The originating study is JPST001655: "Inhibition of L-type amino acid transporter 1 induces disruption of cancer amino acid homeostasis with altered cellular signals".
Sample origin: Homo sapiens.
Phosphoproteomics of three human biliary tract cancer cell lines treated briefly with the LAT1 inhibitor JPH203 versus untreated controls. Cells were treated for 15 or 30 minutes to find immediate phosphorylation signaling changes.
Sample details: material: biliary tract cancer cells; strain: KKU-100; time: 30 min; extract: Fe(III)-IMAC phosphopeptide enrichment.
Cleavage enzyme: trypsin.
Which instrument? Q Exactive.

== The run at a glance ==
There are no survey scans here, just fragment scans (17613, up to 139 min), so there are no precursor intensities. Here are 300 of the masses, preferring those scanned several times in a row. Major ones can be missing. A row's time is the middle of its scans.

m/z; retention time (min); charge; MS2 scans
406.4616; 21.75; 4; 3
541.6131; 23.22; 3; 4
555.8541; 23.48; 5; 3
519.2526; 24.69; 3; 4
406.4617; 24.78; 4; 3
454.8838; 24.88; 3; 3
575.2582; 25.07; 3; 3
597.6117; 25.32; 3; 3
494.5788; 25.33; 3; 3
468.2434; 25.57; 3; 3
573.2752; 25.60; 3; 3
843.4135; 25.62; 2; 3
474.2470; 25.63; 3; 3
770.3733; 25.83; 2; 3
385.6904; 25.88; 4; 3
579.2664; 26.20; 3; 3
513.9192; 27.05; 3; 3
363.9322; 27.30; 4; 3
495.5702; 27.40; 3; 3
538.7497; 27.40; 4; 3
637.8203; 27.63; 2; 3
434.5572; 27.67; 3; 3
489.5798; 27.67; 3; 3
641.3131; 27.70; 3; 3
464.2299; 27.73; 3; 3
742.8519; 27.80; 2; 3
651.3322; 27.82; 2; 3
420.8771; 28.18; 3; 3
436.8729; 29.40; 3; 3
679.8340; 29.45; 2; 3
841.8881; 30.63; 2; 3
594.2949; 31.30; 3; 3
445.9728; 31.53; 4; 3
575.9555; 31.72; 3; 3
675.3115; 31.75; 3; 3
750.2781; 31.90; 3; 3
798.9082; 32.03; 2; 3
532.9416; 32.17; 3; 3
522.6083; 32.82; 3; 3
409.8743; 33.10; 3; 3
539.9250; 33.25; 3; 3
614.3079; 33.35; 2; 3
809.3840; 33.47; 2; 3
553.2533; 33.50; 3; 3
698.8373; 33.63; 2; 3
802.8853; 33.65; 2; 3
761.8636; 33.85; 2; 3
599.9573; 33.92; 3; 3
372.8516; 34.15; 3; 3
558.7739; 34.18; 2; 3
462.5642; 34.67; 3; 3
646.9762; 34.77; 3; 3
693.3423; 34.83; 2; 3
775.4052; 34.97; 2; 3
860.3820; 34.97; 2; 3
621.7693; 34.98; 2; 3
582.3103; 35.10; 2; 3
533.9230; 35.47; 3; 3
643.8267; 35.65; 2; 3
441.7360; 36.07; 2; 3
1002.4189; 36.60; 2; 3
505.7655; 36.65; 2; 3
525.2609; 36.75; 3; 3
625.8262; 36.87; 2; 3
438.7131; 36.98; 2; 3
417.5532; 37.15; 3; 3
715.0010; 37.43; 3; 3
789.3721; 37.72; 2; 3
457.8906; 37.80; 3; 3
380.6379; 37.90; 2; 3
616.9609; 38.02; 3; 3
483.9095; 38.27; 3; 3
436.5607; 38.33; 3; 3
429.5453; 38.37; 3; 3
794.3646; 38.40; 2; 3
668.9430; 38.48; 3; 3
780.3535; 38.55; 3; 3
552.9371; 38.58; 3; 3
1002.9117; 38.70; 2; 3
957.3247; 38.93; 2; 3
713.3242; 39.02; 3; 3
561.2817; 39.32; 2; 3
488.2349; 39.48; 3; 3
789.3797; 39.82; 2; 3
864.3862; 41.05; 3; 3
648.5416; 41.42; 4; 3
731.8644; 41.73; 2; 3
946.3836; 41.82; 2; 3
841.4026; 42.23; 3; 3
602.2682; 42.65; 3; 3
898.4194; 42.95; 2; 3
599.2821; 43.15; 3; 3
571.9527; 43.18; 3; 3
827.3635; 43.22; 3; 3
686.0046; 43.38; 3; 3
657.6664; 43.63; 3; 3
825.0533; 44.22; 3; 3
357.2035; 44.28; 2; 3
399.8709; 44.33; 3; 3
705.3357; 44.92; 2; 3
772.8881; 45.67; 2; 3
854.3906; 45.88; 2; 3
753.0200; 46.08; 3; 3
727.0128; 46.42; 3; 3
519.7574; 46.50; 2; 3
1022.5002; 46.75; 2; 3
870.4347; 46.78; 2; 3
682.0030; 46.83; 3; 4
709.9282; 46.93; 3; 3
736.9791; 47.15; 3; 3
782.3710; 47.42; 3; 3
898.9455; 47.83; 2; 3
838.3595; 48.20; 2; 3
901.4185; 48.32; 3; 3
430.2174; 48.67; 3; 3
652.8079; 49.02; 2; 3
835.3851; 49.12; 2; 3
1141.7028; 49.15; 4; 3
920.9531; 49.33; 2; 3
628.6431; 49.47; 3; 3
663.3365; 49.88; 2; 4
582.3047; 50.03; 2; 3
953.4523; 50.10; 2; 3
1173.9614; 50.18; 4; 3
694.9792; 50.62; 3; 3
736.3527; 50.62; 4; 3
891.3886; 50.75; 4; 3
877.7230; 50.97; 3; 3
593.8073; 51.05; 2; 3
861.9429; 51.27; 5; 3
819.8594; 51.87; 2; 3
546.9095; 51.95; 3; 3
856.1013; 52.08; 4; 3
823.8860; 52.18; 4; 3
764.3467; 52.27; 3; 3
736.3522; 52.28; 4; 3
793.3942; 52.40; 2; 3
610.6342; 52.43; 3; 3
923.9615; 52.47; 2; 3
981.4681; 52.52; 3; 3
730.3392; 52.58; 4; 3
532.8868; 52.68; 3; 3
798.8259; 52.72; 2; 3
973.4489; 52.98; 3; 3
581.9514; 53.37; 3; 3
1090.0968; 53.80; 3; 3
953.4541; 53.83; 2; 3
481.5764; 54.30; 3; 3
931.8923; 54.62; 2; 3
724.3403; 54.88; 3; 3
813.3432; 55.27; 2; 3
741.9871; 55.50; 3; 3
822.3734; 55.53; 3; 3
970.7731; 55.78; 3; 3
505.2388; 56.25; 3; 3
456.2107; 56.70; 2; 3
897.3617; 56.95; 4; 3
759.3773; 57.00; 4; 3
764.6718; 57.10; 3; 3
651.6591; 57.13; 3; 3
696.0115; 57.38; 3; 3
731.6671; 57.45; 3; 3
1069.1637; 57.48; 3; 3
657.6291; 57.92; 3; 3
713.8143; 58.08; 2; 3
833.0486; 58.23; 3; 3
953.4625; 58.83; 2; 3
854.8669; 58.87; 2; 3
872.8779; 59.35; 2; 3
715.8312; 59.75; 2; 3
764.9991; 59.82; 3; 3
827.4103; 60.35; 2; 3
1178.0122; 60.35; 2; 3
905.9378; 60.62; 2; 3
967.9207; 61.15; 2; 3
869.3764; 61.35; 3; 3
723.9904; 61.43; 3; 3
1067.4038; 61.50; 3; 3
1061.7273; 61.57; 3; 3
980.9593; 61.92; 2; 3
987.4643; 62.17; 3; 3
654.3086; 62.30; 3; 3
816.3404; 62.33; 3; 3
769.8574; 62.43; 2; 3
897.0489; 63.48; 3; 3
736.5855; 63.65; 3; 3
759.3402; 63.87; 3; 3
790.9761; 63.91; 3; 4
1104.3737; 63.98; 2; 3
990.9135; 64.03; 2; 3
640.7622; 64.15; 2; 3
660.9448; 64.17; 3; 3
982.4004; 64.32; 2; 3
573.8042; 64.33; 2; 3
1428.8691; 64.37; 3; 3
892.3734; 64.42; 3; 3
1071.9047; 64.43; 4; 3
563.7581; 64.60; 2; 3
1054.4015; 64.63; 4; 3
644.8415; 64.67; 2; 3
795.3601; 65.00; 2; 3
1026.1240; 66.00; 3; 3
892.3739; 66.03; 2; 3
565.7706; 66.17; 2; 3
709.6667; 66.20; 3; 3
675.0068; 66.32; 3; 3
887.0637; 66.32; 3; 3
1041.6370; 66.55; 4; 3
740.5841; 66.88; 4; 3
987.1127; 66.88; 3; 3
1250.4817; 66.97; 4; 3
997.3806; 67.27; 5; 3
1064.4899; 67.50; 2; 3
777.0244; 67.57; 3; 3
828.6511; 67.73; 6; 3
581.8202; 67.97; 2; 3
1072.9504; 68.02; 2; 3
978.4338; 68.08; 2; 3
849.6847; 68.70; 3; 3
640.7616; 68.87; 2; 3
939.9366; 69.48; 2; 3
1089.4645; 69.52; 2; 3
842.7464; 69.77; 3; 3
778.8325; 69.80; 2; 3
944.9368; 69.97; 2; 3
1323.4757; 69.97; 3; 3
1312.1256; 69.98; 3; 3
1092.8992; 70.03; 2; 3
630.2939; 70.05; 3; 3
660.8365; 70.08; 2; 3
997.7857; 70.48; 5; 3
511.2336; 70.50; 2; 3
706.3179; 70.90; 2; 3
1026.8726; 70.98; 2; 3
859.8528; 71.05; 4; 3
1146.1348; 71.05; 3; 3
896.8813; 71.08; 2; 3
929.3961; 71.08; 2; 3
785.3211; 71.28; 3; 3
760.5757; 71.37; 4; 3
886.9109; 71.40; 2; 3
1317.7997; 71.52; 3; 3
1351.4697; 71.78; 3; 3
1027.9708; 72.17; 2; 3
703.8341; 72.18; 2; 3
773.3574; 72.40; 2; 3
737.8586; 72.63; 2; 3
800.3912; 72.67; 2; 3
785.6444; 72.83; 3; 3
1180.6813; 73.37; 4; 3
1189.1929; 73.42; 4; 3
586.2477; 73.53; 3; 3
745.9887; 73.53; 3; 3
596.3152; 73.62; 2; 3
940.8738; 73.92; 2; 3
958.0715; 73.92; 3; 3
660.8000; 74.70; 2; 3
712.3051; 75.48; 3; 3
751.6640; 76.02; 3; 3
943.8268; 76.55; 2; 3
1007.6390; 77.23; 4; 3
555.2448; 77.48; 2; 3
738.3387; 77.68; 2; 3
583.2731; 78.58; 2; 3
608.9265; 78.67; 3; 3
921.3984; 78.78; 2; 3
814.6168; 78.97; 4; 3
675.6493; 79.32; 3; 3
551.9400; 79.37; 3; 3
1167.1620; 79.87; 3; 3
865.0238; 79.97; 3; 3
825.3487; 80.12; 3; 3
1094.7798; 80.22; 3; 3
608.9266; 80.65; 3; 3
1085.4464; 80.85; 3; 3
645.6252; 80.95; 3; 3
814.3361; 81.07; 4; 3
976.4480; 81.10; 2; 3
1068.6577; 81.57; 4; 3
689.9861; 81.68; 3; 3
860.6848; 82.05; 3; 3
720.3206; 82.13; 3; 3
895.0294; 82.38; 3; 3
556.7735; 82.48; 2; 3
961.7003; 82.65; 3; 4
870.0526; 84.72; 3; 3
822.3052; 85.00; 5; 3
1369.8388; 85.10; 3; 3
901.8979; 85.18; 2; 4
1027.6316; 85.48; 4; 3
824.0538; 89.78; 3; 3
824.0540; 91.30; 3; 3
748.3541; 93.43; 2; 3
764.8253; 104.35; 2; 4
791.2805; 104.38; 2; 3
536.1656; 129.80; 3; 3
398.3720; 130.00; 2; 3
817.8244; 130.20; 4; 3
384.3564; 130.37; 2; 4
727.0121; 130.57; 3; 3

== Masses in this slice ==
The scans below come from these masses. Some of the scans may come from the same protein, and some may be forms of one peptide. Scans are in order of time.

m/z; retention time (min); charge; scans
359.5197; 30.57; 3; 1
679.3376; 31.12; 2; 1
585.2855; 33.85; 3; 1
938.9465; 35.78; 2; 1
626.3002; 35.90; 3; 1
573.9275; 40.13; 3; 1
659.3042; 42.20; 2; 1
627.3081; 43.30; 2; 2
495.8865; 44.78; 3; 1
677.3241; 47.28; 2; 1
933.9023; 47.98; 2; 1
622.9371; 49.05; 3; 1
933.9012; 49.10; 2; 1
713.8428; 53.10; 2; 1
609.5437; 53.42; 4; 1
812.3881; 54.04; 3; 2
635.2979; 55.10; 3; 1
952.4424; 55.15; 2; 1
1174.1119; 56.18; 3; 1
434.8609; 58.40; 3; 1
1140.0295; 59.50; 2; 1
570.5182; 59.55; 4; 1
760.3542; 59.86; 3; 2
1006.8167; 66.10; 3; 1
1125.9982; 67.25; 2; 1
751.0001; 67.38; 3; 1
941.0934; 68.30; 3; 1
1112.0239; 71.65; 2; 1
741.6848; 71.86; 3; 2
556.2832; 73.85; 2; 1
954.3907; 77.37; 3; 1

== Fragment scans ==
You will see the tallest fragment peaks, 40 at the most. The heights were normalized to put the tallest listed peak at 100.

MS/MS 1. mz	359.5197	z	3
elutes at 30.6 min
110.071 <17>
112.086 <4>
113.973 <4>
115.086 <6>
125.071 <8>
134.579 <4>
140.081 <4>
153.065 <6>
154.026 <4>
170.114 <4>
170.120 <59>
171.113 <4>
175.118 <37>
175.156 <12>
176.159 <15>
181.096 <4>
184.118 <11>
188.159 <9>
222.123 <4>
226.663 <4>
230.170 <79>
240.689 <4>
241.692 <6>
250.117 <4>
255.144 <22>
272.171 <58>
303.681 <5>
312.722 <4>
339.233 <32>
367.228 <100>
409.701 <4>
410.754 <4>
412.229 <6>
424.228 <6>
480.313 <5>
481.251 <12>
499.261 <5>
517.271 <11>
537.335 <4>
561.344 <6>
Candidates, best first:
#1 (+229.16)-HLGS(+79.97)TPR | 70%
#2 (+229.16)-HLGST(+79.97)PR | 25%
Protein: Pre-mRNA-splicing factor ATP-dependent RNA helicase PRP16 (DHX38, Q92620)
Labelled peaks, assuming the first: 110.071 is immonium H | 112.086 is immonium R-NH3 | 171.113 is internal LG | 175.118 is y1 | 184.118 is b1++ | 230.170 is cleaved tag | 255.144 is y2-NH3 | 272.171 is y2 | 303.681 is b4-H3PO4++ | 339.233 is a1 | 367.228 is b1 | 480.313 is b2 | 499.261 is y5-H3PO4 | 537.335 is b3

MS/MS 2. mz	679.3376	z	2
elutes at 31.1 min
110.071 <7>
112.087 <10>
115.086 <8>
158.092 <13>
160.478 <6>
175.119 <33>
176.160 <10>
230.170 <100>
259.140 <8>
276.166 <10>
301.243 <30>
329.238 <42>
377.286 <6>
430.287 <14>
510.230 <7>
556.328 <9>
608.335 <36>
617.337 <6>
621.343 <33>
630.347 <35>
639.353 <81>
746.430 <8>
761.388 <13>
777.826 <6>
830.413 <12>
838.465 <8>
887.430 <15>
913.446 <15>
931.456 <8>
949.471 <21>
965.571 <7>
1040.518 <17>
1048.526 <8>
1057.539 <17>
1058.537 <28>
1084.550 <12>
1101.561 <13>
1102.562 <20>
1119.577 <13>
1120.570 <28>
Candidates, best first:
#1 (+229.16)-VTS(+79.97)TQQQTR | 95%
Protein: Paxillin (PXN, P49023)
Labelled peaks: 112.087 is immonium R-NH3 | 158.092 is y1-NH3 | 175.119 is y1 | 230.170 is cleaved tag | 259.140 is y2-NH3 | 276.166 is y2 | 301.243 is a1 | 329.238 is b1 | 430.287 is b2 | 630.347 is precursor-H3PO4++ | 761.388 is y6 | 830.413 is y7-H3PO4 | 931.456 is y8-H3PO4

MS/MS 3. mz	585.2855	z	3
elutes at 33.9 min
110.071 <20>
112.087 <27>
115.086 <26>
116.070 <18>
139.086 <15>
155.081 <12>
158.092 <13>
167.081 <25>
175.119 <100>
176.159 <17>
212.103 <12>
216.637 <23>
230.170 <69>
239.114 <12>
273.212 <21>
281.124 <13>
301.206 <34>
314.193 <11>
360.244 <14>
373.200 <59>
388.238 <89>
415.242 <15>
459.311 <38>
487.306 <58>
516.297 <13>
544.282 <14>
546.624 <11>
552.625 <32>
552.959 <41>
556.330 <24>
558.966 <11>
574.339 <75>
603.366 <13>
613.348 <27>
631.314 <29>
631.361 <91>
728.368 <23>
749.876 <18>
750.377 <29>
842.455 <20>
Candidates, best first:
#1 (+229.16)-ASVSGPNS(+79.97)PSETRR | 99%
Protein: E3 ubiquitin-protein ligase Midline-1 (MID1, O15344)
Labelled peaks: 112.087 is immonium R-NH3 | 155.081 is internal GP | 158.092 is y1-NH3 | 175.119 is y1 | 212.103 is internal PN | 216.637 is y3++ | 230.170 is cleaved tag | 273.212 is a1 | 301.206 is b1 | 314.193 is y2-NH3 | 360.244 is a2 | 373.200 is y6++ | 388.238 is b2 | 415.242 is y3-NH3 | 459.311 is a3 | 487.306 is b3 | 544.282 is y4-NH3 | 552.625 is precursor-H3PO4+++ | 552.959 is precursor-H3PO4+++ 13C | 556.330 is b4-H2O | 574.339 is b4 | 603.366 is a5 | 613.348 is b5-H2O | 631.314 is y5-NH3 | 631.361 is b5 | 728.368 is y6-NH3 | 842.455 is b7

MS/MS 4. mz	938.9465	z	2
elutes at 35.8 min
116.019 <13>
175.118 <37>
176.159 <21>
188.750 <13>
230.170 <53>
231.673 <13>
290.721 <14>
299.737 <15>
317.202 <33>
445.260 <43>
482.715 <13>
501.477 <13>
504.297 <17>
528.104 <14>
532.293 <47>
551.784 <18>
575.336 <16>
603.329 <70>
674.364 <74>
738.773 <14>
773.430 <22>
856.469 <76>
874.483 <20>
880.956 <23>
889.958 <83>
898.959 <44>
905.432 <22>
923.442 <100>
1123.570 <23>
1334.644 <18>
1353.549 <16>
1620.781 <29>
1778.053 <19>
Candidates, best first:
#1 (+229.16)-SQSAAVT(+79.97)PSSTTSSTR | 55%
#2 (+229.16)-SQSAAVTPSS(+79.97)TTSSTR | 5%
#3 (+229.16)-SQSAAVTPS(+79.97)STTSSTR | 5%
#4 (+229.16)-SQSAAVTPSSTTSST(+79.97)R | 5%
Protein: Proteasomal ubiquitin receptor ADRM1 (ADRM1, Q16186), if the peptide is right
Labelled peaks, assuming the first: 175.118 is y1 | 230.170 is cleaved tag | 317.202 is b1 | 445.260 is b2 | 504.297 is a3 | 532.293 is b3 | 575.336 is a4 | 603.329 is b4 | 674.364 is b5 | 773.430 is b6 | 856.469 is b7-H3PO4 | 889.958 is precursor-H3PO4++ | 905.432 is y9-H2O | 923.442 is y9 | 1334.644 is y14-H3PO4

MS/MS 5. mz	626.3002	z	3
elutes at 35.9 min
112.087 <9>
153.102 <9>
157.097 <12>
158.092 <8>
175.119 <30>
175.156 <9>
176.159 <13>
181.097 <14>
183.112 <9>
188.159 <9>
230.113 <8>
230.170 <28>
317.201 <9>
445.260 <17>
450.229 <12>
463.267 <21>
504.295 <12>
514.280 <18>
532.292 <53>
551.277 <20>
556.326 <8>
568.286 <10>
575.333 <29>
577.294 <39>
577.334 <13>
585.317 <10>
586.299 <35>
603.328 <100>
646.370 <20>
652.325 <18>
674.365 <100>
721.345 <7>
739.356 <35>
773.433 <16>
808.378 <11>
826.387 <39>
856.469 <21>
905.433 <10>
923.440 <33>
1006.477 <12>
Candidates, best first:
#1 (+229.16)-SQSAAVT(+79.97)PSSTTSSTR | 99%
Protein: Proteasomal ubiquitin receptor ADRM1 (ADRM1, Q16186)
Labelled peaks: 112.087 is immonium R-NH3 | 158.092 is y1-NH3 | 175.119 is y1 | 230.113 is internal SAA | 230.170 is cleaved tag | 317.201 is b1 | 445.260 is b2 | 450.229 is y4 | 504.295 is a3 | 514.280 is b3-H2O | 532.292 is b3 | 551.277 is y5 | 575.333 is a4 | 585.317 is b4-H2O | 586.299 is b4-NH3 | 603.328 is b4 | 646.370 is a5 | 652.325 is y6 | 674.365 is b5 | 721.345 is y7-H2O | 739.356 is y7 | 773.433 is b6 | 808.378 is y8-H2O | 826.387 is y8 | 856.469 is b7-H3PO4 | 905.433 is y9-H2O | 923.440 is y9 | 1006.477 is y10-H3PO4

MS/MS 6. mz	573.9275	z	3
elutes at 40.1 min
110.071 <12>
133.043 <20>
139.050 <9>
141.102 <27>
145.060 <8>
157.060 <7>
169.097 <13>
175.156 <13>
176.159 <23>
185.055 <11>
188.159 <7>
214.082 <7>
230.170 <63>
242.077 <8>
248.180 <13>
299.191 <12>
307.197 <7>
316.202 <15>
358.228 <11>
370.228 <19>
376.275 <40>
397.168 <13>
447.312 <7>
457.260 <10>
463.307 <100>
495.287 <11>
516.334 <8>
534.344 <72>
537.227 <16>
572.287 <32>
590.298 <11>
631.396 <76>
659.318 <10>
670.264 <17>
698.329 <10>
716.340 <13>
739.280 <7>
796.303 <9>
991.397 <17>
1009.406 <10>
Candidates, best first:
#1 (+229.16)-S(+79.97)ASDSGC(+57.02)DPASK(+229.16) | 99%
Protein: Lysine-specific demethylase 3B (KDM3B, Q7LBC6)
Labelled peaks: 133.043 is immonium C(cam) | 141.102 is internal PA-CO | 145.060 is internal SG | 169.097 is internal PA | 230.170 is cleaved tag | 307.197 is y4-H2O++ | 316.202 is y4++ | 370.228 is b2-H3PO4 | 376.275 is y1 | 397.168 is b1 | 457.260 is b3-H3PO4 | 463.307 is y2 | 516.334 is y3-H2O | 534.344 is y3 | 537.227 is b3-H2O | 572.287 is b4-H3PO4 | 631.396 is y4 | 659.318 is b5-H3PO4 | 670.264 is b4 | 716.340 is b6-H3PO4 | 739.280 is b5-H2O | 796.303 is b6-H2O | 991.397 is b8-H3PO4

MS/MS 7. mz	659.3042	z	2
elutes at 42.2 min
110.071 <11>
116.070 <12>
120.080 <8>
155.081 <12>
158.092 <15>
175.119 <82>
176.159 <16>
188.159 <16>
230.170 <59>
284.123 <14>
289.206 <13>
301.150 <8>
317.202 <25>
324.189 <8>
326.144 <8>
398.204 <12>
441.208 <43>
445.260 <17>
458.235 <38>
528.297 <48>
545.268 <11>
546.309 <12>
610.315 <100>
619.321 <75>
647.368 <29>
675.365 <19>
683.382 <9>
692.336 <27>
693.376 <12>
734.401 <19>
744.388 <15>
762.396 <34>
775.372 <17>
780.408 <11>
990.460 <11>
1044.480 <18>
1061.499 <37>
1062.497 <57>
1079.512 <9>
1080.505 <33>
Candidates, best first:
#1 (+229.16)-SQT(+79.97)FSPGER | 60%
#2 (+229.16)-SQTFS(+79.97)PGER | 35%
Protein: Protein WWC2 (WWC2, Q6AWC2)
Labelled peaks, assuming the first: 120.080 is immonium F | 155.081 is internal PG | 158.092 is y1-NH3 | 175.119 is y1 | 230.170 is cleaved tag | 284.123 is internal PGE | 289.206 is a1 | 317.202 is b1 | 441.208 is y4-NH3 | 445.260 is b2 | 458.235 is y4 | 528.297 is b3-H3PO4 | 545.268 is y5 | 610.315 is precursor-H3PO4++ | 675.365 is b4-H3PO4 | 692.336 is y6 | 762.396 is b5-H3PO4 | 775.372 is y7-H3PO4

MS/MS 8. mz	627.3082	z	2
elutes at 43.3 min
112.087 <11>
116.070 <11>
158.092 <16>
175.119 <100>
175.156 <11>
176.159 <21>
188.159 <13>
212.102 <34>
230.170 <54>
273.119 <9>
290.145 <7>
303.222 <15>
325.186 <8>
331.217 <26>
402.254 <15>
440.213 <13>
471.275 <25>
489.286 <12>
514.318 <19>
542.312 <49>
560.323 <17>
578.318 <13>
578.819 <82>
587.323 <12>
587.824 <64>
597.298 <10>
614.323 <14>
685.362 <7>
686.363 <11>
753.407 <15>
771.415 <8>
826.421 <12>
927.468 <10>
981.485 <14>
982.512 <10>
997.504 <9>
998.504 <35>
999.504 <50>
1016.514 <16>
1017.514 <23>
Candidates, best first:
#1 (+229.16)-TAS(+79.97)APNLDR | 99%
Protein: Isoform 2 of Liprin-beta-1 (PPFIBP1, Q86W92-2)
Labelled peaks: 112.087 is immonium R-NH3 | 158.092 is y1-NH3 | 175.119 is y1 | 230.170 is cleaved tag | 273.119 is y2-NH3 | 290.145 is y2 | 303.222 is a1 | 325.186 is internal PNL | 331.217 is b1 | 402.254 is b2 | 440.213 is internal PNLD | 471.275 is b3-H3PO4 | 542.312 is b4-H3PO4 | 578.318 is precursor-H3PO4++ | 597.298 is y5-NH3 | 614.323 is y5 | 685.362 is y6 | 753.407 is b6-H3PO4

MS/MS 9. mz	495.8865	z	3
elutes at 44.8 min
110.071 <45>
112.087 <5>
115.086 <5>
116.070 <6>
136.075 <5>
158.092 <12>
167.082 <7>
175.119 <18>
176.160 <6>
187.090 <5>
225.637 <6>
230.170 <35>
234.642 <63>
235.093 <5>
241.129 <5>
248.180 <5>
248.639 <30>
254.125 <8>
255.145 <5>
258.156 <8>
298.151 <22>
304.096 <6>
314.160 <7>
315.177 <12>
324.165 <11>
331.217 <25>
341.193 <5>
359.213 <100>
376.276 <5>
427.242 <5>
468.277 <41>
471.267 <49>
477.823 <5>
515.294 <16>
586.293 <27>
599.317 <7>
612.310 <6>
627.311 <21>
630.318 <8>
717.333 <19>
Candidates, best first:
#1 (+229.16)-EHMMDGVTT(+79.97)R | 90%
#2 (+229.16)-EHMMDGVT(+79.97)TR | 10%
Protein: Protein kinase C alpha type (PRKCA, P17252)
Labelled peaks, assuming the first: 110.071 is immonium H | 112.087 is immonium R-NH3 | 158.092 is y1-NH3 | 175.119 is y1 | 230.170 is cleaved tag | 248.639 is b2++ | 258.156 is y2-H3PO4 | 304.096 is internal MDG | 314.160 is b3++ | 331.217 is a1 | 359.213 is b1 | 468.277 is a2 | 515.294 is y5-H3PO4 | 599.317 is a3 | 627.311 is b3 | 630.318 is y6-H3PO4

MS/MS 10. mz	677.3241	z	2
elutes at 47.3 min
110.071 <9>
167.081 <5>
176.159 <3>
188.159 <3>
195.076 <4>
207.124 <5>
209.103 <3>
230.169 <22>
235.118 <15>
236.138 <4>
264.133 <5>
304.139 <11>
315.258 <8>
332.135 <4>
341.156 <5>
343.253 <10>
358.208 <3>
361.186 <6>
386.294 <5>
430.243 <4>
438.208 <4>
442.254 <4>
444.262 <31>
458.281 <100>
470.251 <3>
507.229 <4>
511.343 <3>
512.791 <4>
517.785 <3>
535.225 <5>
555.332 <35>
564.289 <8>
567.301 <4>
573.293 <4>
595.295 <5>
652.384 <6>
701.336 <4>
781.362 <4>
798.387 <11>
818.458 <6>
Candidates, best first:
#1 (+229.16)-LDPPPS(+79.97)PHAN | 99%
Protein: Arf-GAP with GTPase, ANK repeat and PH domain-containing protein 1 (AGAP1, Q9UPQ3)
Labelled peaks: 110.071 is immonium H | 207.124 is internal PH-CO | 209.103 is internal HA | 230.169 is cleaved tag | 235.118 is internal PH | 315.258 is a1 | 341.156 is y3 | 343.253 is b1 | 438.208 is y4 | 458.281 is b2 | 507.229 is y5-H3PO4 | 555.332 is b3 | 652.384 is b4 | 701.336 is y7-H3PO4 | 798.387 is y8-H3PO4 | 818.458 is b6-H3PO4

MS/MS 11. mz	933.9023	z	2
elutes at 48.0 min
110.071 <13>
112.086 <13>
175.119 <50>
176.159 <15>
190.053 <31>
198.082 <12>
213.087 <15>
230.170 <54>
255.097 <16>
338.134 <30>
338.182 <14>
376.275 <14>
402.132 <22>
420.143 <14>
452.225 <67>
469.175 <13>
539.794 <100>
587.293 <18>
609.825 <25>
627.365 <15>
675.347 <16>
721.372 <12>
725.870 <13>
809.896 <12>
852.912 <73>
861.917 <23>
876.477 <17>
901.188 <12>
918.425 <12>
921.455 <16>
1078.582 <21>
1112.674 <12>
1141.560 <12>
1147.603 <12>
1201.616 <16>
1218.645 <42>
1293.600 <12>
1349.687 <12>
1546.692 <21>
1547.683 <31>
Candidates, best first:
#1 (+42.01)-M(+15.99)ETMAS(+79.97)PGK(+229.16)DNYR | 99%
Protein: Importin subunit alpha-7 (KPNA6, O60684)
Labelled peaks: 112.086 is immonium R-NH3 | 175.119 is y1 | 190.053 is b1 | 230.170 is cleaved tag | 255.097 is b2-CH4SO | 338.182 is y2 | 402.132 is b3-H2O | 420.143 is b3 | 452.225 is y3 | 539.794 is y7++ | 609.825 is y9-H3PO4++ | 627.365 is internal PGK(+229.16)D | 675.347 is y10-H3PO4++ | 725.870 is y11-H3PO4++ | 1078.582 is y7 | 1147.603 is y8-H3PO4 | 1218.645 is y9-H3PO4 | 1349.687 is y10-H3PO4

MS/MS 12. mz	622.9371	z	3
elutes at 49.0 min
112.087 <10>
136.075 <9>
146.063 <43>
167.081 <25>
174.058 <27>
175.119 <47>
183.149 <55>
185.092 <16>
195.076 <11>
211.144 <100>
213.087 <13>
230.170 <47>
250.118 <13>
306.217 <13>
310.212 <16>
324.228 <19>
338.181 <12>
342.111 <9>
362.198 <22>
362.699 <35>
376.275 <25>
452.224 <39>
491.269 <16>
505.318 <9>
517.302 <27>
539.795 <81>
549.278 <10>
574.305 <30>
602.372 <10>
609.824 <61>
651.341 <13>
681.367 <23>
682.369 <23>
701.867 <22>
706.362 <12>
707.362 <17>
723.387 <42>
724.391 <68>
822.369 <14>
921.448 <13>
Same neutral mass as scan 11, at another charge. A modification may sit on another residue here, which would move the fragments between the two sites. The peaks in common include that scan's y1, y2, y3 and y7++.
Candidates, best first:
#1 (+42.01)-METM(+15.99)AS(+79.97)PGK(+229.16)DNYR | 99%
Protein: Importin subunit alpha-7 (KPNA6, O60684)
Labelled peaks: 112.087 is immonium R-NH3 | 136.075 is immonium Y | 146.063 is a1 | 174.058 is b1 | 175.119 is y1 | 230.170 is cleaved tag | 338.181 is y2 | 452.224 is y3 | 491.269 is y6++ | 539.795 is y7++ | 574.305 is y8-H3PO4++ | 609.824 is y9-H3PO4++

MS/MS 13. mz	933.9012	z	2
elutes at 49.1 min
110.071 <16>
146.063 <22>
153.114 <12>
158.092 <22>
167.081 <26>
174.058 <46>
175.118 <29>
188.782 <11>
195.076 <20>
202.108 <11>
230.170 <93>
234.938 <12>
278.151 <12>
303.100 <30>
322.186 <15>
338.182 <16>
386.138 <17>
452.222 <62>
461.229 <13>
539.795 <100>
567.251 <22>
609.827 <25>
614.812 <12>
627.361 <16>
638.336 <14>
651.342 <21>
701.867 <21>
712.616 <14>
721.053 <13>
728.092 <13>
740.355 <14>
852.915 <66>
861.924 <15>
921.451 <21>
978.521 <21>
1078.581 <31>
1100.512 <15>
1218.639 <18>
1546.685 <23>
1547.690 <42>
The same neutral mass as scan 12, at another charge and at about the same time. The peaks in common include that scan's b1, y1, y2, y3 and y7++.
Candidates, best first:
#1 (+42.01)-METM(+15.99)AS(+79.97)PGK(+229.16)DNYR | 99%
Protein: Importin subunit alpha-7 (KPNA6, O60684)
Labelled peaks: 146.063 is a1 | 158.092 is y1-NH3 | 174.058 is b1 | 175.118 is y1 | 230.170 is cleaved tag | 303.100 is b2 | 338.182 is y2 | 386.138 is b3-H2O | 452.222 is y3 | 539.795 is y7++ | 567.251 is y4 | 609.827 is y9-H3PO4++ | 627.361 is internal PGK(+229.16)D | 1078.581 is y7 | 1218.639 is y9-H3PO4 | 1546.685 is y11-H2O | 1547.690 is y11-H2O 13C

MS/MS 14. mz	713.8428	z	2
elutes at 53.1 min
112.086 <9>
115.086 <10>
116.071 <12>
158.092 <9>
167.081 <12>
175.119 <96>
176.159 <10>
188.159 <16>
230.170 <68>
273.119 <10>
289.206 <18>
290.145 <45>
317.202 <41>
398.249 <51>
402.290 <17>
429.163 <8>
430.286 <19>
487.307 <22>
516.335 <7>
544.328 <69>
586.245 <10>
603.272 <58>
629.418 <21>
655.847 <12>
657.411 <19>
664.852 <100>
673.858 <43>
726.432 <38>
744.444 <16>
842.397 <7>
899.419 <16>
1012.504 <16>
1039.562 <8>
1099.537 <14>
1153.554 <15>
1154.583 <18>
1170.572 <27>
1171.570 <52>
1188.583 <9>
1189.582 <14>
Candidates, best first:
#1 (+229.16)-SLGGIS(+79.97)PSEDR | 99%
Protein: Unconventional myosin-IXa (MYO9A, B2RTY4)
Labelled peaks: 112.086 is immonium R-NH3 | 158.092 is y1-NH3 | 175.119 is y1 | 230.170 is cleaved tag | 273.119 is y2-NH3 | 289.206 is a1 | 290.145 is y2 | 317.202 is b1 | 402.290 is a2 | 429.163 is internal PSED | 430.286 is b2 | 487.307 is b3 | 516.335 is a4 | 544.328 is b4 | 586.245 is y5-NH3 | 603.272 is y5 | 629.418 is a5 | 657.411 is b5 | 664.852 is precursor-H3PO4++ | 726.432 is b6-H3PO4 | 842.397 is y8-H3PO4 | 899.419 is y9-H3PO4 | 1012.504 is y10-H3PO4 | 1039.562 is b9-H3PO4 | 1154.583 is b10-H3PO4

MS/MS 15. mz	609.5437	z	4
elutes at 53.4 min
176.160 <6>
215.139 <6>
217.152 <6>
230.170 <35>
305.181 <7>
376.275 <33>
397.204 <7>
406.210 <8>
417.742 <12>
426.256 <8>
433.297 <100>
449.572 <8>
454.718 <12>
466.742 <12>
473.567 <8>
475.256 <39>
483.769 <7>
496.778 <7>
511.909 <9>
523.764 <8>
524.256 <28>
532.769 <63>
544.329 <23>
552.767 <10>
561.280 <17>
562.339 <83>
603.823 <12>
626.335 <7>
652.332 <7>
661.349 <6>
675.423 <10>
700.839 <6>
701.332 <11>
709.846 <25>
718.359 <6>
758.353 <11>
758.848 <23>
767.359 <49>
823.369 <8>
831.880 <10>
Candidates, best first:
#1 (+229.16)-RRYEDDGIS(+79.97)DDEIEGK(+229.16) | 99%
Protein: Lysine-specific demethylase 2A (KDM2A, Q9Y2K7)
Labelled peaks: 217.152 is y2++ | 230.170 is cleaved tag | 376.275 is y1 | 417.742 is b4++ | 433.297 is y2 | 466.742 is b5-NH3++ | 475.256 is b5++ | 523.764 is b6-H2O++ | 524.256 is b6-NH3++ | 532.769 is b6++ | 544.329 is y3-H2O | 552.767 is b7-NH3++ | 561.280 is b7++ | 562.339 is y3 | 652.332 is b9-H3PO4++ | 675.423 is y4 | 709.846 is b10-H3PO4++ | 767.359 is b11-H3PO4++ | 831.880 is b12-H3PO4++

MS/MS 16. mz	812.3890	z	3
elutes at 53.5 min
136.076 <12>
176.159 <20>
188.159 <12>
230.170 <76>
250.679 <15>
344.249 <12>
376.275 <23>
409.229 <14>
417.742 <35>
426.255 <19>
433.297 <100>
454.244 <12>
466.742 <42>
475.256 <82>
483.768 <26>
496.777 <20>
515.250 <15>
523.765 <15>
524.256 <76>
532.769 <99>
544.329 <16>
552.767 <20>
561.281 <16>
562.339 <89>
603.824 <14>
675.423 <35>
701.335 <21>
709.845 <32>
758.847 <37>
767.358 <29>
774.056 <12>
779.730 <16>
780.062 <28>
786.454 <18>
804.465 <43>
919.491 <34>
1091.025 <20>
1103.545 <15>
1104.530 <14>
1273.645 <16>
Same neutral mass as scan 15, at another charge and at about the same time. The peaks in common include that scan's b4++, b5++, b6++, b7++, y1, y2, y3 and y4.
Candidates, best first:
#1 (+229.16)-RRYEDDGIS(+79.97)DDEIEGK(+229.16) | 99%
Protein: Lysine-specific demethylase 2A (KDM2A, Q9Y2K7)
Labelled peaks: 136.076 is immonium Y | 230.170 is cleaved tag | 376.275 is y1 | 409.229 is b4-NH3++ | 417.742 is b4++ | 433.297 is y2 | 466.742 is b5-NH3++ | 475.256 is b5++ | 523.765 is b6-H2O++ | 524.256 is b6-NH3++ | 532.769 is b6++ | 544.329 is y3-H2O | 552.767 is b7-NH3++ | 561.281 is b7++ | 562.339 is y3 | 675.423 is y4 | 709.845 is b10-H3PO4++ | 767.358 is b11-H3PO4++ | 779.730 is precursor-H3PO4+++ | 780.062 is precursor-H3PO4+++ 13C | 786.454 is y5-H2O | 804.465 is y5 | 919.491 is y6 | 1103.545 is b7-H2O | 1104.530 is b7-NH3 | 1273.645 is y10-H3PO4

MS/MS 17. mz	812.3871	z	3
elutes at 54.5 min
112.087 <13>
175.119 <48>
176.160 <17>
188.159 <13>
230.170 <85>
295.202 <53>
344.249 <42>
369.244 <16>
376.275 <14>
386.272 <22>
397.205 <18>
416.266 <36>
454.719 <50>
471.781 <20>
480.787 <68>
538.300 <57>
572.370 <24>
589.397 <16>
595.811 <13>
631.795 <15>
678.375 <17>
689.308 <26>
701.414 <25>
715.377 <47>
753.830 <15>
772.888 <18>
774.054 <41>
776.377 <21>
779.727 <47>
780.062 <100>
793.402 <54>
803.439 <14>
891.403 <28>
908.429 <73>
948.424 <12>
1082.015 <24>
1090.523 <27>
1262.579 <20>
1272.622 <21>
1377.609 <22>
Candidates, best first:
#1 (+229.16)-RYEDDGIS(+79.97)DDEIEGK(+229.16)R | 99%
Protein: Lysine-specific demethylase 2A (KDM2A, Q9Y2K7)
Labelled peaks: 112.087 is immonium R-NH3 | 175.119 is y1 | 230.170 is cleaved tag | 295.202 is y3++ | 386.272 is b1 | 397.205 is b4++ | 416.266 is y5++ | 454.719 is b5++ | 471.781 is y6-H2O++ | 480.787 is y6++ | 538.300 is y7++ | 572.370 is y3-NH3 | 589.397 is y3 | 595.811 is y8++ | 631.795 is b9-H3PO4++ | 678.375 is b3 | 689.308 is b10-H3PO4++ | 701.414 is y4-NH3 | 715.377 is y11-H3PO4++ | 753.830 is b11-H3PO4++ | 772.888 is y12-H3PO4++ | 776.377 is b4-NH3 | 779.727 is precursor-H3PO4+++ | 780.062 is precursor-H3PO4+++ 13C | 793.402 is b4 | 891.403 is b5-NH3 | 908.429 is b5 | 948.424 is b6-NH3 | 1262.579 is b9-H3PO4 | 1377.609 is b10-H3PO4

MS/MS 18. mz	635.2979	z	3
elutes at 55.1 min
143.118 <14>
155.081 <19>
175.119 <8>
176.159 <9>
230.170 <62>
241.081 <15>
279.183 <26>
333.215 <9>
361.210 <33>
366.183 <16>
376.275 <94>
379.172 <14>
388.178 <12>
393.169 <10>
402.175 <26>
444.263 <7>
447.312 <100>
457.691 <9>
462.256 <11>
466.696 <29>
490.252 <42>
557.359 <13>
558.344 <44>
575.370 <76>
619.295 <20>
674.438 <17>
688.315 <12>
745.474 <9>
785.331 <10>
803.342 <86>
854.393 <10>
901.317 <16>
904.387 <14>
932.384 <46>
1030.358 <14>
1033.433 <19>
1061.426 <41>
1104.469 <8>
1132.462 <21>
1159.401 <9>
Candidates, best first:
#1 (+229.16)-MEES(+79.97)DEEAVQAK(+229.16) | 99%
Protein: Lysine-specific demethylase 2A (KDM2A, Q9Y2K7)
Labelled peaks: 230.170 is cleaved tag | 333.215 is a1 | 361.210 is b1 | 376.275 is y1 | 447.312 is y2 | 462.256 is a2 | 490.252 is b2 | 557.359 is y3-H2O | 558.344 is y3-NH3 | 575.370 is y3 | 619.295 is b3 | 674.438 is y4 | 688.315 is b4-H3PO4 | 745.474 is y5 | 803.342 is b5-H3PO4 | 901.317 is b5 | 932.384 is b6-H3PO4 | 1030.358 is b6 | 1061.426 is b7-H3PO4 | 1132.462 is b8-H3PO4 | 1159.401 is b7

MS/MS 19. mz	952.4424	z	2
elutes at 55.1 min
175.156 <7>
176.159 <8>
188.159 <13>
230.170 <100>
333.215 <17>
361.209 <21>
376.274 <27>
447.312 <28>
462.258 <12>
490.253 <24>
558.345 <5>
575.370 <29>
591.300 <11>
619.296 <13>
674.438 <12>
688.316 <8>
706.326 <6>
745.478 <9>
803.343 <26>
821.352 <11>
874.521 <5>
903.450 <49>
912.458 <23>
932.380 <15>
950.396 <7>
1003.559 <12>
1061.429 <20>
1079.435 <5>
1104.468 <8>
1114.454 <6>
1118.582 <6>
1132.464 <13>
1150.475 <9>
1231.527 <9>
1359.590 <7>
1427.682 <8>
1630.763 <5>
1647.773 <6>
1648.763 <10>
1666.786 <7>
The same neutral mass as scan 18, in a different charge state and at about the same time. The peaks in common include that scan's b1, b2, b3, y1, y2, y3, y4 and y5.
Candidates, best first:
#1 (+229.16)-MEES(+79.97)DEEAVQAK(+229.16) | 99%
Protein: Lysine-specific demethylase 2A (KDM2A, Q9Y2K7)
Labelled peaks: 230.170 is cleaved tag | 333.215 is a1 | 361.209 is b1 | 376.274 is y1 | 447.312 is y2 | 462.258 is a2 | 490.253 is b2 | 558.345 is y3-NH3 | 575.370 is y3 | 591.300 is a3 | 619.296 is b3 | 674.438 is y4 | 688.316 is b4-H3PO4 | 745.478 is y5 | 803.343 is b5-H3PO4 | 874.521 is y6 | 903.450 is precursor-H3PO4++ | 932.380 is b6-H3PO4 | 1003.559 is y7 | 1061.429 is b7-H3PO4 | 1118.582 is y8 | 1132.464 is b8-H3PO4 | 1231.527 is b9-H3PO4 | 1359.590 is b10-H3PO4

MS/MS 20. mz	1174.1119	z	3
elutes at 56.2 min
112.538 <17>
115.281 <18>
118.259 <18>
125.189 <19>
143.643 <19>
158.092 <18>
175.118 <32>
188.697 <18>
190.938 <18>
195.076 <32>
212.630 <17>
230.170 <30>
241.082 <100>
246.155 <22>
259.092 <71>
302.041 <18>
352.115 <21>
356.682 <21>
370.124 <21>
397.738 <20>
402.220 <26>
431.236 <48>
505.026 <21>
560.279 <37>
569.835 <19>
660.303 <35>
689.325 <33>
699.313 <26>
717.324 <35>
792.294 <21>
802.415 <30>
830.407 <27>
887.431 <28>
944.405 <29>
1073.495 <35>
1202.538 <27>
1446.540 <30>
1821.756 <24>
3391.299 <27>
Candidates, best first:
#1 (+229.16)-GDEEGLGGEEEEEEEEEEEDDS(+79.97)AEEGGAAR | 90%
Protein: Lysine-specific demethylase 2A (KDM2A, Q9Y2K7)
Labelled peaks: 158.092 is y1-NH3 | 175.118 is y1 | 230.170 is cleaved tag | 241.082 is internal EE-H2O | 246.155 is y2 | 259.092 is internal EE | 402.220 is b2 | 431.236 is y5 | 560.279 is y6 | 660.303 is b4 | 689.325 is y7 | 699.313 is b5-H2O | 717.324 is b5 | 802.415 is a6 | 830.407 is b6 | 887.431 is b7 | 944.405 is y10-H3PO4 | 1073.495 is b9 | 1202.538 is b10

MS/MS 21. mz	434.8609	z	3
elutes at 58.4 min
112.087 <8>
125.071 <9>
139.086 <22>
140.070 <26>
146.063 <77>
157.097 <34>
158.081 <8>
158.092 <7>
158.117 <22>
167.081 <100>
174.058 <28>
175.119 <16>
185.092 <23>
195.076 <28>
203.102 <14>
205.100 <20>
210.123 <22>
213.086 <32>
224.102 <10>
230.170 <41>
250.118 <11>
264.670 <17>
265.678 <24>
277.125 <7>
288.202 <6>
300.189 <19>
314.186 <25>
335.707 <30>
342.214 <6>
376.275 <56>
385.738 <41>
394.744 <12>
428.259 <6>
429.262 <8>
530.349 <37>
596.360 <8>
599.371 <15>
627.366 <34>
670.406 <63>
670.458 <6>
Candidates, best first:
#1 (+42.01)-METMAS(+79.97)PGK(+229.16) | 85%
Protein: Importin subunit alpha-7 (KPNA6, O60684)
Labelled peaks: 146.063 is a1 | 174.058 is b1 | 230.170 is cleaved tag | 265.678 is y3++ | 300.189 is y4-H3PO4++ | 335.707 is y5-H3PO4++ | 376.275 is y1 | 530.349 is y3 | 599.371 is y4-H3PO4 | 670.406 is y5-H3PO4

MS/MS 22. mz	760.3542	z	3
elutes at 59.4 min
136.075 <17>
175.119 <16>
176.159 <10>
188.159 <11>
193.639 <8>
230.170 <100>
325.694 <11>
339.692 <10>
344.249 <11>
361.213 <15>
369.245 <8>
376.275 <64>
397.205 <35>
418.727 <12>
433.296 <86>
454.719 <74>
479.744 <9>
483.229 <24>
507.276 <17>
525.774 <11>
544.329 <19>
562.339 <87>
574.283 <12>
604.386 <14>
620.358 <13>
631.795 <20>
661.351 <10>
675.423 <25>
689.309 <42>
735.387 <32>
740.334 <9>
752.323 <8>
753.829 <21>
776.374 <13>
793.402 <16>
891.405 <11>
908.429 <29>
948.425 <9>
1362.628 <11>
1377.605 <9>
Compared with scan 17, the neutral mass is about 156.10 Da lighter. The peaks in common include that scan's b4, b4++, b5 and b5++. Moved by the same mass: that scan's y3 to 433.296 (y2 here).
Candidates, best first:
#1 (+229.16)-RYEDDGIS(+79.97)DDEIEGK(+229.16) | 99%
Protein: Lysine-specific demethylase 2A (KDM2A, Q9Y2K7)
Labelled peaks: 136.075 is immonium Y | 193.639 is b1++ | 230.170 is cleaved tag | 339.692 is b3++ | 376.275 is y1 | 397.205 is b4++ | 433.296 is y2 | 454.719 is b5++ | 483.229 is b6++ | 544.329 is y3-H2O | 562.339 is y3 | 574.283 is b8-H3PO4++ | 631.795 is b9-H3PO4++ | 661.351 is b3-NH3 | 675.423 is y4 | 689.309 is b10-H3PO4++ | 753.829 is b11-H3PO4++ | 776.374 is b4-NH3 | 793.402 is b4 | 891.405 is b5-NH3 | 908.429 is b5 | 948.425 is b6-NH3 | 1377.605 is b10-H3PO4

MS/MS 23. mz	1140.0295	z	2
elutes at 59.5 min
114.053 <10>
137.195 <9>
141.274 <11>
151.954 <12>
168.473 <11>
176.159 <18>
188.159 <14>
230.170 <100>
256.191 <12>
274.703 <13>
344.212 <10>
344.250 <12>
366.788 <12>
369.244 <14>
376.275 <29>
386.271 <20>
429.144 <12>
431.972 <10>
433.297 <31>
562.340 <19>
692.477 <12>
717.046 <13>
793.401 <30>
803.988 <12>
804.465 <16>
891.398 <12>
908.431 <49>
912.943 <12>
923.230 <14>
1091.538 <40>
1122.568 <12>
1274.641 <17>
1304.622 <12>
The same neutral mass as scan 22, at another charge and at about the same time. The peaks in common include that scan's b4, b5, y1, y2 and y3.
Candidates, best first:
#1 (+229.16)-RYEDDGIS(+79.97)DDEIEGK(+229.16) | 99%
Protein: Lysine-specific demethylase 2A (KDM2A, Q9Y2K7)
Labelled peaks: 230.170 is cleaved tag | 376.275 is y1 | 386.271 is b1 | 433.297 is y2 | 562.340 is y3 | 793.401 is b4 | 804.465 is y5 | 891.398 is b5-NH3 | 908.431 is b5

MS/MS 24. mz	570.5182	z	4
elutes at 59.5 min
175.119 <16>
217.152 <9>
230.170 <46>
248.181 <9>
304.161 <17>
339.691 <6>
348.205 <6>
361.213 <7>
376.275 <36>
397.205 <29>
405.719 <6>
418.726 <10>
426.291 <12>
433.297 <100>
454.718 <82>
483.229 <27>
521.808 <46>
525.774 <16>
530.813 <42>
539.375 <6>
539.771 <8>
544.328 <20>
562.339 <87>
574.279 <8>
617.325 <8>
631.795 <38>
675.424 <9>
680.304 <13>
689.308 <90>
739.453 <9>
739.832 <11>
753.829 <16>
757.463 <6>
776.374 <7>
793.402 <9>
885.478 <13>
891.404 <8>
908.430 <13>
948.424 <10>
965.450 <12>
The same neutral mass as scan 23, in a different charge state and at about the same time. The peaks in common include scan 23's b4, b5, y1, y2 and y3.
Candidates, best first:
#1 (+229.16)-RYEDDGIS(+79.97)DDEIEGK(+229.16) | 99%
Protein: Lysine-specific demethylase 2A (KDM2A, Q9Y2K7)
Labelled peaks: 217.152 is y2++ | 230.170 is cleaved tag | 339.691 is b3++ | 376.275 is y1 | 397.205 is b4++ | 433.297 is y2 | 454.718 is b5++ | 483.229 is b6++ | 539.771 is b7++ | 544.328 is y3-H2O | 562.339 is y3 | 574.279 is b8-H3PO4++ | 631.795 is b9-H3PO4++ | 675.424 is y4 | 689.308 is b10-H3PO4++ | 753.829 is b11-H3PO4++ | 776.374 is b4-NH3 | 793.402 is b4 | 891.404 is b5-NH3 | 908.430 is b5 | 948.424 is b6-NH3 | 965.450 is b6

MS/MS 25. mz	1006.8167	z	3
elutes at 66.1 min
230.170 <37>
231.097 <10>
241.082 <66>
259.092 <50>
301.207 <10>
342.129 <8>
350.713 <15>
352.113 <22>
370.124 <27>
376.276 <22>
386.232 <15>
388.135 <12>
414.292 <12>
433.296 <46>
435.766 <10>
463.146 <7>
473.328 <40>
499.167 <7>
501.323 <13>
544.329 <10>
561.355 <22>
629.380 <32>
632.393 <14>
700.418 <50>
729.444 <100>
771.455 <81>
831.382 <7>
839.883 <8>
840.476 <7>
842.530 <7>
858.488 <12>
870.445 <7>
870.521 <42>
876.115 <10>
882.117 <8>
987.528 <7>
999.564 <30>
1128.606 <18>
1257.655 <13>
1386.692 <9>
Candidates, best first:
#1 (+229.16)-ALSQAAVEEEEEEEEEEEPAQGK(+229.16) | 99%
Protein: RRP12-like protein (RRP12, Q5JTH9)
Labelled peaks: 230.170 is cleaved tag | 231.097 is internal EE-CO | 241.082 is internal EE-H2O | 259.092 is internal EE | 301.207 is b1 | 370.124 is internal EEE-H2O | 376.276 is y1 | 388.135 is internal EEE | 414.292 is b2 | 433.296 is y2 | 473.328 is a3 | 501.323 is b3 | 544.329 is y3-NH3 | 561.355 is y3 | 629.380 is b4 | 632.393 is y4 | 700.418 is b5 | 729.444 is y5 | 771.455 is b6 | 840.476 is y6-H2O | 842.530 is a7 | 858.488 is y6 | 870.521 is b7 | 987.528 is y7 | 999.564 is b8 | 1128.606 is b9 | 1257.655 is b10 | 1386.692 is b11

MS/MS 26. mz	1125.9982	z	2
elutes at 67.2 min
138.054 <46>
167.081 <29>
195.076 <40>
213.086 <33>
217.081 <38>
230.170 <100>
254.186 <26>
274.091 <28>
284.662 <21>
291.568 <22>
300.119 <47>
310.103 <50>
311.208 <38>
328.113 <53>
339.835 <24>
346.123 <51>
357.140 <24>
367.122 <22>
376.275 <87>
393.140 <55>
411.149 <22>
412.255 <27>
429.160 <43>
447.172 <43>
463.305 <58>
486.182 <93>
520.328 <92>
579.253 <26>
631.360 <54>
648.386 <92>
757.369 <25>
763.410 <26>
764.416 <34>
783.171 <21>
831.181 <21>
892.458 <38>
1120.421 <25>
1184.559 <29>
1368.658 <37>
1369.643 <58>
Candidates, best first:
#1 (+42.01)-STDTGVS(+79.97)LPSYEEDQGSK(+229.16) | 95%
Protein: HIG1 domain family member 1A, mitochondrial (HIGD1A, Q9Y241)
Labelled peaks: 213.086 is b2-H2O | 217.081 is internal TD | 230.170 is cleaved tag | 328.113 is b3-H2O | 346.123 is b3 | 376.275 is y1 | 429.160 is b4-H2O | 447.172 is b4 | 463.305 is y2 | 486.182 is b5-H2O | 520.328 is y3 | 631.360 is y4-NH3 | 648.386 is y4 | 763.410 is y5 | 892.458 is y6 | 1184.559 is y8

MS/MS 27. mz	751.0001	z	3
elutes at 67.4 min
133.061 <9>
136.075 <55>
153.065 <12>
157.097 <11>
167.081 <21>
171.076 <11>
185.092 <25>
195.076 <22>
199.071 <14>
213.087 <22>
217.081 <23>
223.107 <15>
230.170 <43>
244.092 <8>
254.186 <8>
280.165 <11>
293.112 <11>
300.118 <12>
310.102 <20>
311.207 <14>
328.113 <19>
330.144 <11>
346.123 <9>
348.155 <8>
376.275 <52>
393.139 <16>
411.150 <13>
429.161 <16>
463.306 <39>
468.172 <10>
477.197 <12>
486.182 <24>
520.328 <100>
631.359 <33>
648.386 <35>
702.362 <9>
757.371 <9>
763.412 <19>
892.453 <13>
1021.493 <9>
Candidates, best first:
#1 (+42.01)-STDTGVS(+79.97)LPSYEEDQGSK(+229.16) | 30%
#2 (+42.01)-STDT(+79.97)GVSLPSYEEDQGSK(+229.16) | 25%
#3 (+42.01)-STDTGVSLPS(+79.97)YEEDQGSK(+229.16) | 15%
#4 (+42.01)-ST(+79.97)DTGVSLPSYEEDQGSK(+229.16) | 5%
Protein: HIG1 domain family member 1A, mitochondrial (HIGD1A, Q9Y241), if the peptide is right
Labelled peaks, assuming the first: 136.075 is immonium Y | 157.097 is internal GV | 167.081 is internal PS-H2O | 185.092 is internal PS | 199.071 is internal TD-H2O | 213.087 is b2-H2O | 217.081 is internal TD | 230.170 is cleaved tag | 244.092 is internal DQ | 293.112 is internal YE | 328.113 is b3-H2O | 330.144 is internal PSY-H2O | 346.123 is b3 | 348.155 is internal PSY | 376.275 is y1 | 429.161 is b4-H2O | 463.306 is y2 | 477.197 is internal PSYE | 486.182 is b5-H2O | 520.328 is y3 | 631.359 is y4-NH3 | 648.386 is y4 | 763.412 is y5 | 892.453 is y6 | 1021.493 is y7

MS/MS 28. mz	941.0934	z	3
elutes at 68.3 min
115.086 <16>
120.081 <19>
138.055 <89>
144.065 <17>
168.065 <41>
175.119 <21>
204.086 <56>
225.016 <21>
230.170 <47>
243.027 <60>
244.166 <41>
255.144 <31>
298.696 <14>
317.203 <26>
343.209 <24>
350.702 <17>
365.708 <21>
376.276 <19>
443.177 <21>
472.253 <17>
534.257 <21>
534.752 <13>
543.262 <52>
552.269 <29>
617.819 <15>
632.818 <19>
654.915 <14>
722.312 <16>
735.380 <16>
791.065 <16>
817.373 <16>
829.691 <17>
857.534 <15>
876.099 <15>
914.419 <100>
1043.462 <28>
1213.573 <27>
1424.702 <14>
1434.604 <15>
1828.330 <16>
Candidates, best first:
#1 (+229.16)-SS(+79.97)STRSGGGDLT(+79.97)LGLEPSEEEAPR | 35%
#2 (+229.16)-SSS(+79.97)TRSGGGDLT(+79.97)LGLEPSEEEAPR | 25%
#3 (+229.16)-SSST(+79.97)RSGGGDLT(+79.97)LGLEPSEEEAPR | 20%
Protein: Receptor tyrosine-protein kinase erbB-2 (ERBB2, P04626), if the peptide is right
Labelled peaks, assuming the first: 175.119 is y1 | 230.170 is cleaved tag | 255.144 is y2-NH3 | 317.203 is b1 | 343.209 is y3 | 365.708 is b5-H3PO4++ | 443.177 is internal EPSE | 472.253 is y4 | 552.269 is b10-H3PO4++ | 817.373 is y7 | 914.419 is y8 | 1043.462 is y9 | 1213.573 is y11

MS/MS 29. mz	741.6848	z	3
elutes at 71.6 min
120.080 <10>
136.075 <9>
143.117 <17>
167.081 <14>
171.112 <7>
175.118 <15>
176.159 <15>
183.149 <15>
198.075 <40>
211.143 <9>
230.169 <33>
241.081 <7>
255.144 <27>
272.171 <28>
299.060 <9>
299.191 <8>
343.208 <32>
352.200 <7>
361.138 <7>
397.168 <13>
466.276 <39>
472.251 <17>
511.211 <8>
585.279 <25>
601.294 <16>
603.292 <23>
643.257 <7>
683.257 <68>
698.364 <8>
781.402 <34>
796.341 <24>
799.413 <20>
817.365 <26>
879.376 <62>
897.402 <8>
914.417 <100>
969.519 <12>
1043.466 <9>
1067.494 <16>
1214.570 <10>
Candidates, best first:
#1 (+229.16)-S(+79.97)GGGDLTLGLEPSEEEAPR | 99%
Protein: Receptor tyrosine-protein kinase erbB-2 (ERBB2, P04626)
Labelled peaks: 143.117 is internal LG-CO | 171.112 is internal LG | 175.118 is y1 | 230.169 is cleaved tag | 255.144 is y2-NH3 | 272.171 is y2 | 343.208 is y3 | 397.168 is b1 | 472.251 is y4 | 511.211 is b3 | 585.279 is b5-H3PO4 | 601.294 is y5 | 643.257 is internal PSEEEA | 683.257 is b5 | 698.364 is b6-H3PO4 | 796.341 is b6 | 799.413 is b7-H3PO4 | 817.365 is y7 | 879.376 is b7-H2O | 914.417 is y8 | 969.519 is b9-H3PO4 | 1043.466 is y9 | 1067.494 is b9

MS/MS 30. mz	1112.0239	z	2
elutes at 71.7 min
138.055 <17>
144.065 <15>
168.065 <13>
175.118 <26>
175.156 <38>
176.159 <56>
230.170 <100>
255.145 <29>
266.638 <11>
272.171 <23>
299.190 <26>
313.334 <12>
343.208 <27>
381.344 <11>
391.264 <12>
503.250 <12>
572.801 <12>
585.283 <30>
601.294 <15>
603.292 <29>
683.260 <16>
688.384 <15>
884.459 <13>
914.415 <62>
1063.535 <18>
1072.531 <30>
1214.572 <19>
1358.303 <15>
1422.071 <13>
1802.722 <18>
The same neutral mass as scan 29, at another charge and at about the same time. Recurring here: that scan's b5, y1, y2, y3, y5 and y8.
Candidates, best first:
#1 (+229.16)-S(+79.97)GGGDLTLGLEPSEEEAPR | 90%
Protein: Receptor tyrosine-protein kinase erbB-2 (ERBB2, P04626)
Labelled peaks: 175.118 is y1 | 230.170 is cleaved tag | 255.145 is y2-NH3 | 272.171 is y2 | 343.208 is y3 | 585.283 is b5-H3PO4 | 601.294 is y5 | 683.260 is b5 | 914.415 is y8

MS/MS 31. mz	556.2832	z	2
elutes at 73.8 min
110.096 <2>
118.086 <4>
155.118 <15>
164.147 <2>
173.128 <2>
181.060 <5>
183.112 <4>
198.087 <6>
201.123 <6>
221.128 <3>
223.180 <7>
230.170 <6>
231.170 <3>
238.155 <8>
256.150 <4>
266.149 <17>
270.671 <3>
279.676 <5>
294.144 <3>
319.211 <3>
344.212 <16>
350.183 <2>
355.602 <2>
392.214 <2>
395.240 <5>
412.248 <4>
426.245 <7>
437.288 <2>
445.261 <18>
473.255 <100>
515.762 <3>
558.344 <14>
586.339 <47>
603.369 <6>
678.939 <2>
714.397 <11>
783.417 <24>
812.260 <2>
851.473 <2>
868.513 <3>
Candidates, best first:
#1 (+229.16)-NEIQS(+79.97)LV | 99%
Protein: Tumor necrosis factor receptor superfamily member 6 (FAS, P25445)
Labelled peaks: 118.086 is y1 | 230.170 is cleaved tag | 231.170 is y2 | 344.212 is b1 | 445.261 is a2 | 473.255 is b2 | 558.344 is a3 | 586.339 is b3 | 714.397 is b4 | 783.417 is b5-H3PO4

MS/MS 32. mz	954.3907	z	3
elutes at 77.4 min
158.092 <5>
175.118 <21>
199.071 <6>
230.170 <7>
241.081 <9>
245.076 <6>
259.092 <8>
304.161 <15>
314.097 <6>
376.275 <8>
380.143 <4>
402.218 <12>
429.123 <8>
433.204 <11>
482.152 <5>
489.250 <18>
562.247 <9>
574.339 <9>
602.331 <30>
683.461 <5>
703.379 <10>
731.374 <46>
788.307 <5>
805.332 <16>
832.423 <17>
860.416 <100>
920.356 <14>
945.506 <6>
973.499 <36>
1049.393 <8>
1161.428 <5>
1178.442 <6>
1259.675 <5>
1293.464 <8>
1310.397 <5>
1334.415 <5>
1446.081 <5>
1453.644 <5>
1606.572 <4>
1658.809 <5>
Candidates, best first:
#1 (+229.16)-GDSIEEILADS(+79.97)EDEEDNEEEER | 99%
Protein: RRP12-like protein (RRP12, Q5JTH9)
Labelled peaks: 158.092 is y1-NH3 | 175.118 is y1 | 230.170 is cleaved tag | 241.081 is internal EE-H2O | 245.076 is internal ED | 259.092 is internal EE | 304.161 is y2 | 402.218 is b2 | 433.204 is y3 | 489.250 is b3 | 562.247 is y4 | 574.339 is a4 | 602.331 is b4 | 703.379 is a5 | 731.374 is b5 | 788.307 is y6-NH3 | 805.332 is y6 | 832.423 is a6 | 860.416 is b6 | 920.356 is y7 | 945.506 is a7 | 973.499 is b7 | 1049.393 is y8 | 1161.428 is y9-NH3 | 1178.442 is y9 | 1293.464 is y10 | 1606.572 is y13-H3PO4

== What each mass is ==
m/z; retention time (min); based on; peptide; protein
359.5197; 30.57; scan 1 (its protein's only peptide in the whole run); (+229.16)-HLGS(+79.97)TPR (site uncertain); DHX38 (rests on one peptide)
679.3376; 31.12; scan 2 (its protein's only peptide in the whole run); (+229.16)-VTS(+79.97)TQQQTR; PXN (rests on one peptide)
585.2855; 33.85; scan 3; (+229.16)-ASVSGPNS(+79.97)PSETRR; MID1
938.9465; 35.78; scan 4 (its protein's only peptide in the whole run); (+229.16)-SQSAAVT(+79.97)PSSTTSSTR (uncertain); ADRM1, if the peptide is right (rests on one peptide)
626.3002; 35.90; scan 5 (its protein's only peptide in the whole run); (+229.16)-SQSAAVT(+79.97)PSSTTSSTR; ADRM1 (rests on one peptide)
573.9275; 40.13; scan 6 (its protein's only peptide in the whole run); (+229.16)-S(+79.97)ASDSGC(+57.02)DPASK(+229.16); KDM3B (rests on one peptide)
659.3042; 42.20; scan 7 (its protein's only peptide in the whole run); (+229.16)-SQT(+79.97)FSPGER (site uncertain); WWC2 (rests on one peptide)
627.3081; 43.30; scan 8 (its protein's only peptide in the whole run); (+229.16)-TAS(+79.97)APNLDR; PPFIBP1 (rests on one peptide)
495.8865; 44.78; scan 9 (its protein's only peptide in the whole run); (+229.16)-EHMMDGVTT(+79.97)R (site uncertain); PRKCA (rests on one peptide)
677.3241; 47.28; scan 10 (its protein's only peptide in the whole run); (+229.16)-LDPPPS(+79.97)PHAN; AGAP1 (rests on one peptide)
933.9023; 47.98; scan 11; (+42.01)-M(+15.99)ETMAS(+79.97)PGK(+229.16)DNYR; KPNA6
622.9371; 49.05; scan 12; (+42.01)-METM(+15.99)AS(+79.97)PGK(+229.16)DNYR; KPNA6
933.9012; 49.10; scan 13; (+42.01)-METM(+15.99)AS(+79.97)PGK(+229.16)DNYR; KPNA6
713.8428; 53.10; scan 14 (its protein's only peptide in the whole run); (+229.16)-SLGGIS(+79.97)PSEDR; MYO9A (rests on one peptide)
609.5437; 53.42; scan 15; (+229.16)-RRYEDDGIS(+79.97)DDEIEGK(+229.16); KDM2A
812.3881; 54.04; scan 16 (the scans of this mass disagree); (+229.16)-RRYEDDGIS(+79.97)DDEIEGK(+229.16); KDM2A
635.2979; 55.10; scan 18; (+229.16)-MEES(+79.97)DEEAVQAK(+229.16); KDM2A
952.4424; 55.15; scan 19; (+229.16)-MEES(+79.97)DEEAVQAK(+229.16); KDM2A
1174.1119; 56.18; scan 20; (+229.16)-GDEEGLGGEEEEEEEEEEEDDS(+79.97)AEEGGAAR; KDM2A
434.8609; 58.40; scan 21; (+42.01)-METMAS(+79.97)PGK(+229.16); KPNA6
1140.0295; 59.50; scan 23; (+229.16)-RYEDDGIS(+79.97)DDEIEGK(+229.16); KDM2A
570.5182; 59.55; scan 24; (+229.16)-RYEDDGIS(+79.97)DDEIEGK(+229.16); KDM2A
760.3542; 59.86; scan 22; (+229.16)-RYEDDGIS(+79.97)DDEIEGK(+229.16); KDM2A
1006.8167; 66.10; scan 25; (+229.16)-ALSQAAVEEEEEEEEEEEPAQGK(+229.16); RRP12
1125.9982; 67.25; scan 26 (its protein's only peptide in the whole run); (+42.01)-STDTGVS(+79.97)LPSYEEDQGSK(+229.16); HIGD1A (rests on one peptide)
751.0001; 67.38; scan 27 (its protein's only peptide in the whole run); (+42.01)-STDTGVS(+79.97)LPSYEEDQGSK(+229.16) (only a guess); HIGD1A, if the peptide is right (rests on one peptide)
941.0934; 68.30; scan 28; (+229.16)-SS(+79.97)STRSGGGDLT(+79.97)LGLEPSEEEAPR (only a guess); ERBB2, if the peptide is right
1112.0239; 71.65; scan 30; (+229.16)-S(+79.97)GGGDLTLGLEPSEEEAPR; ERBB2
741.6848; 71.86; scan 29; (+229.16)-S(+79.97)GGGDLTLGLEPSEEEAPR; ERBB2
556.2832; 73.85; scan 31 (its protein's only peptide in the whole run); (+229.16)-NEIQS(+79.97)LV; FAS (rests on one peptide)
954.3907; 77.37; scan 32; (+229.16)-GDSIEEILADS(+79.97)EDEEDNEEEER; RRP12

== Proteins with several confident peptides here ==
- Scans 11, 12, 13 and 21: 2 peptides of Importin subunit alpha-7 (KPNA6, O60684). These scans cover residues 1-13 of its 536 residues.
- Scans 15, 16, 17, 18, 19, 20, 22, 23 and 24: 5 peptides of Lysine-specific demethylase 2A (KDM2A, Q9Y2K7). These scans cover residues 20-36, 689-700 and 848-877 of its 1162 residues.
- Scans 25 and 32: 2 peptides of RRP12-like protein (RRP12, Q5JTH9). These scans cover residues 1047-1091 of its 1297 residues.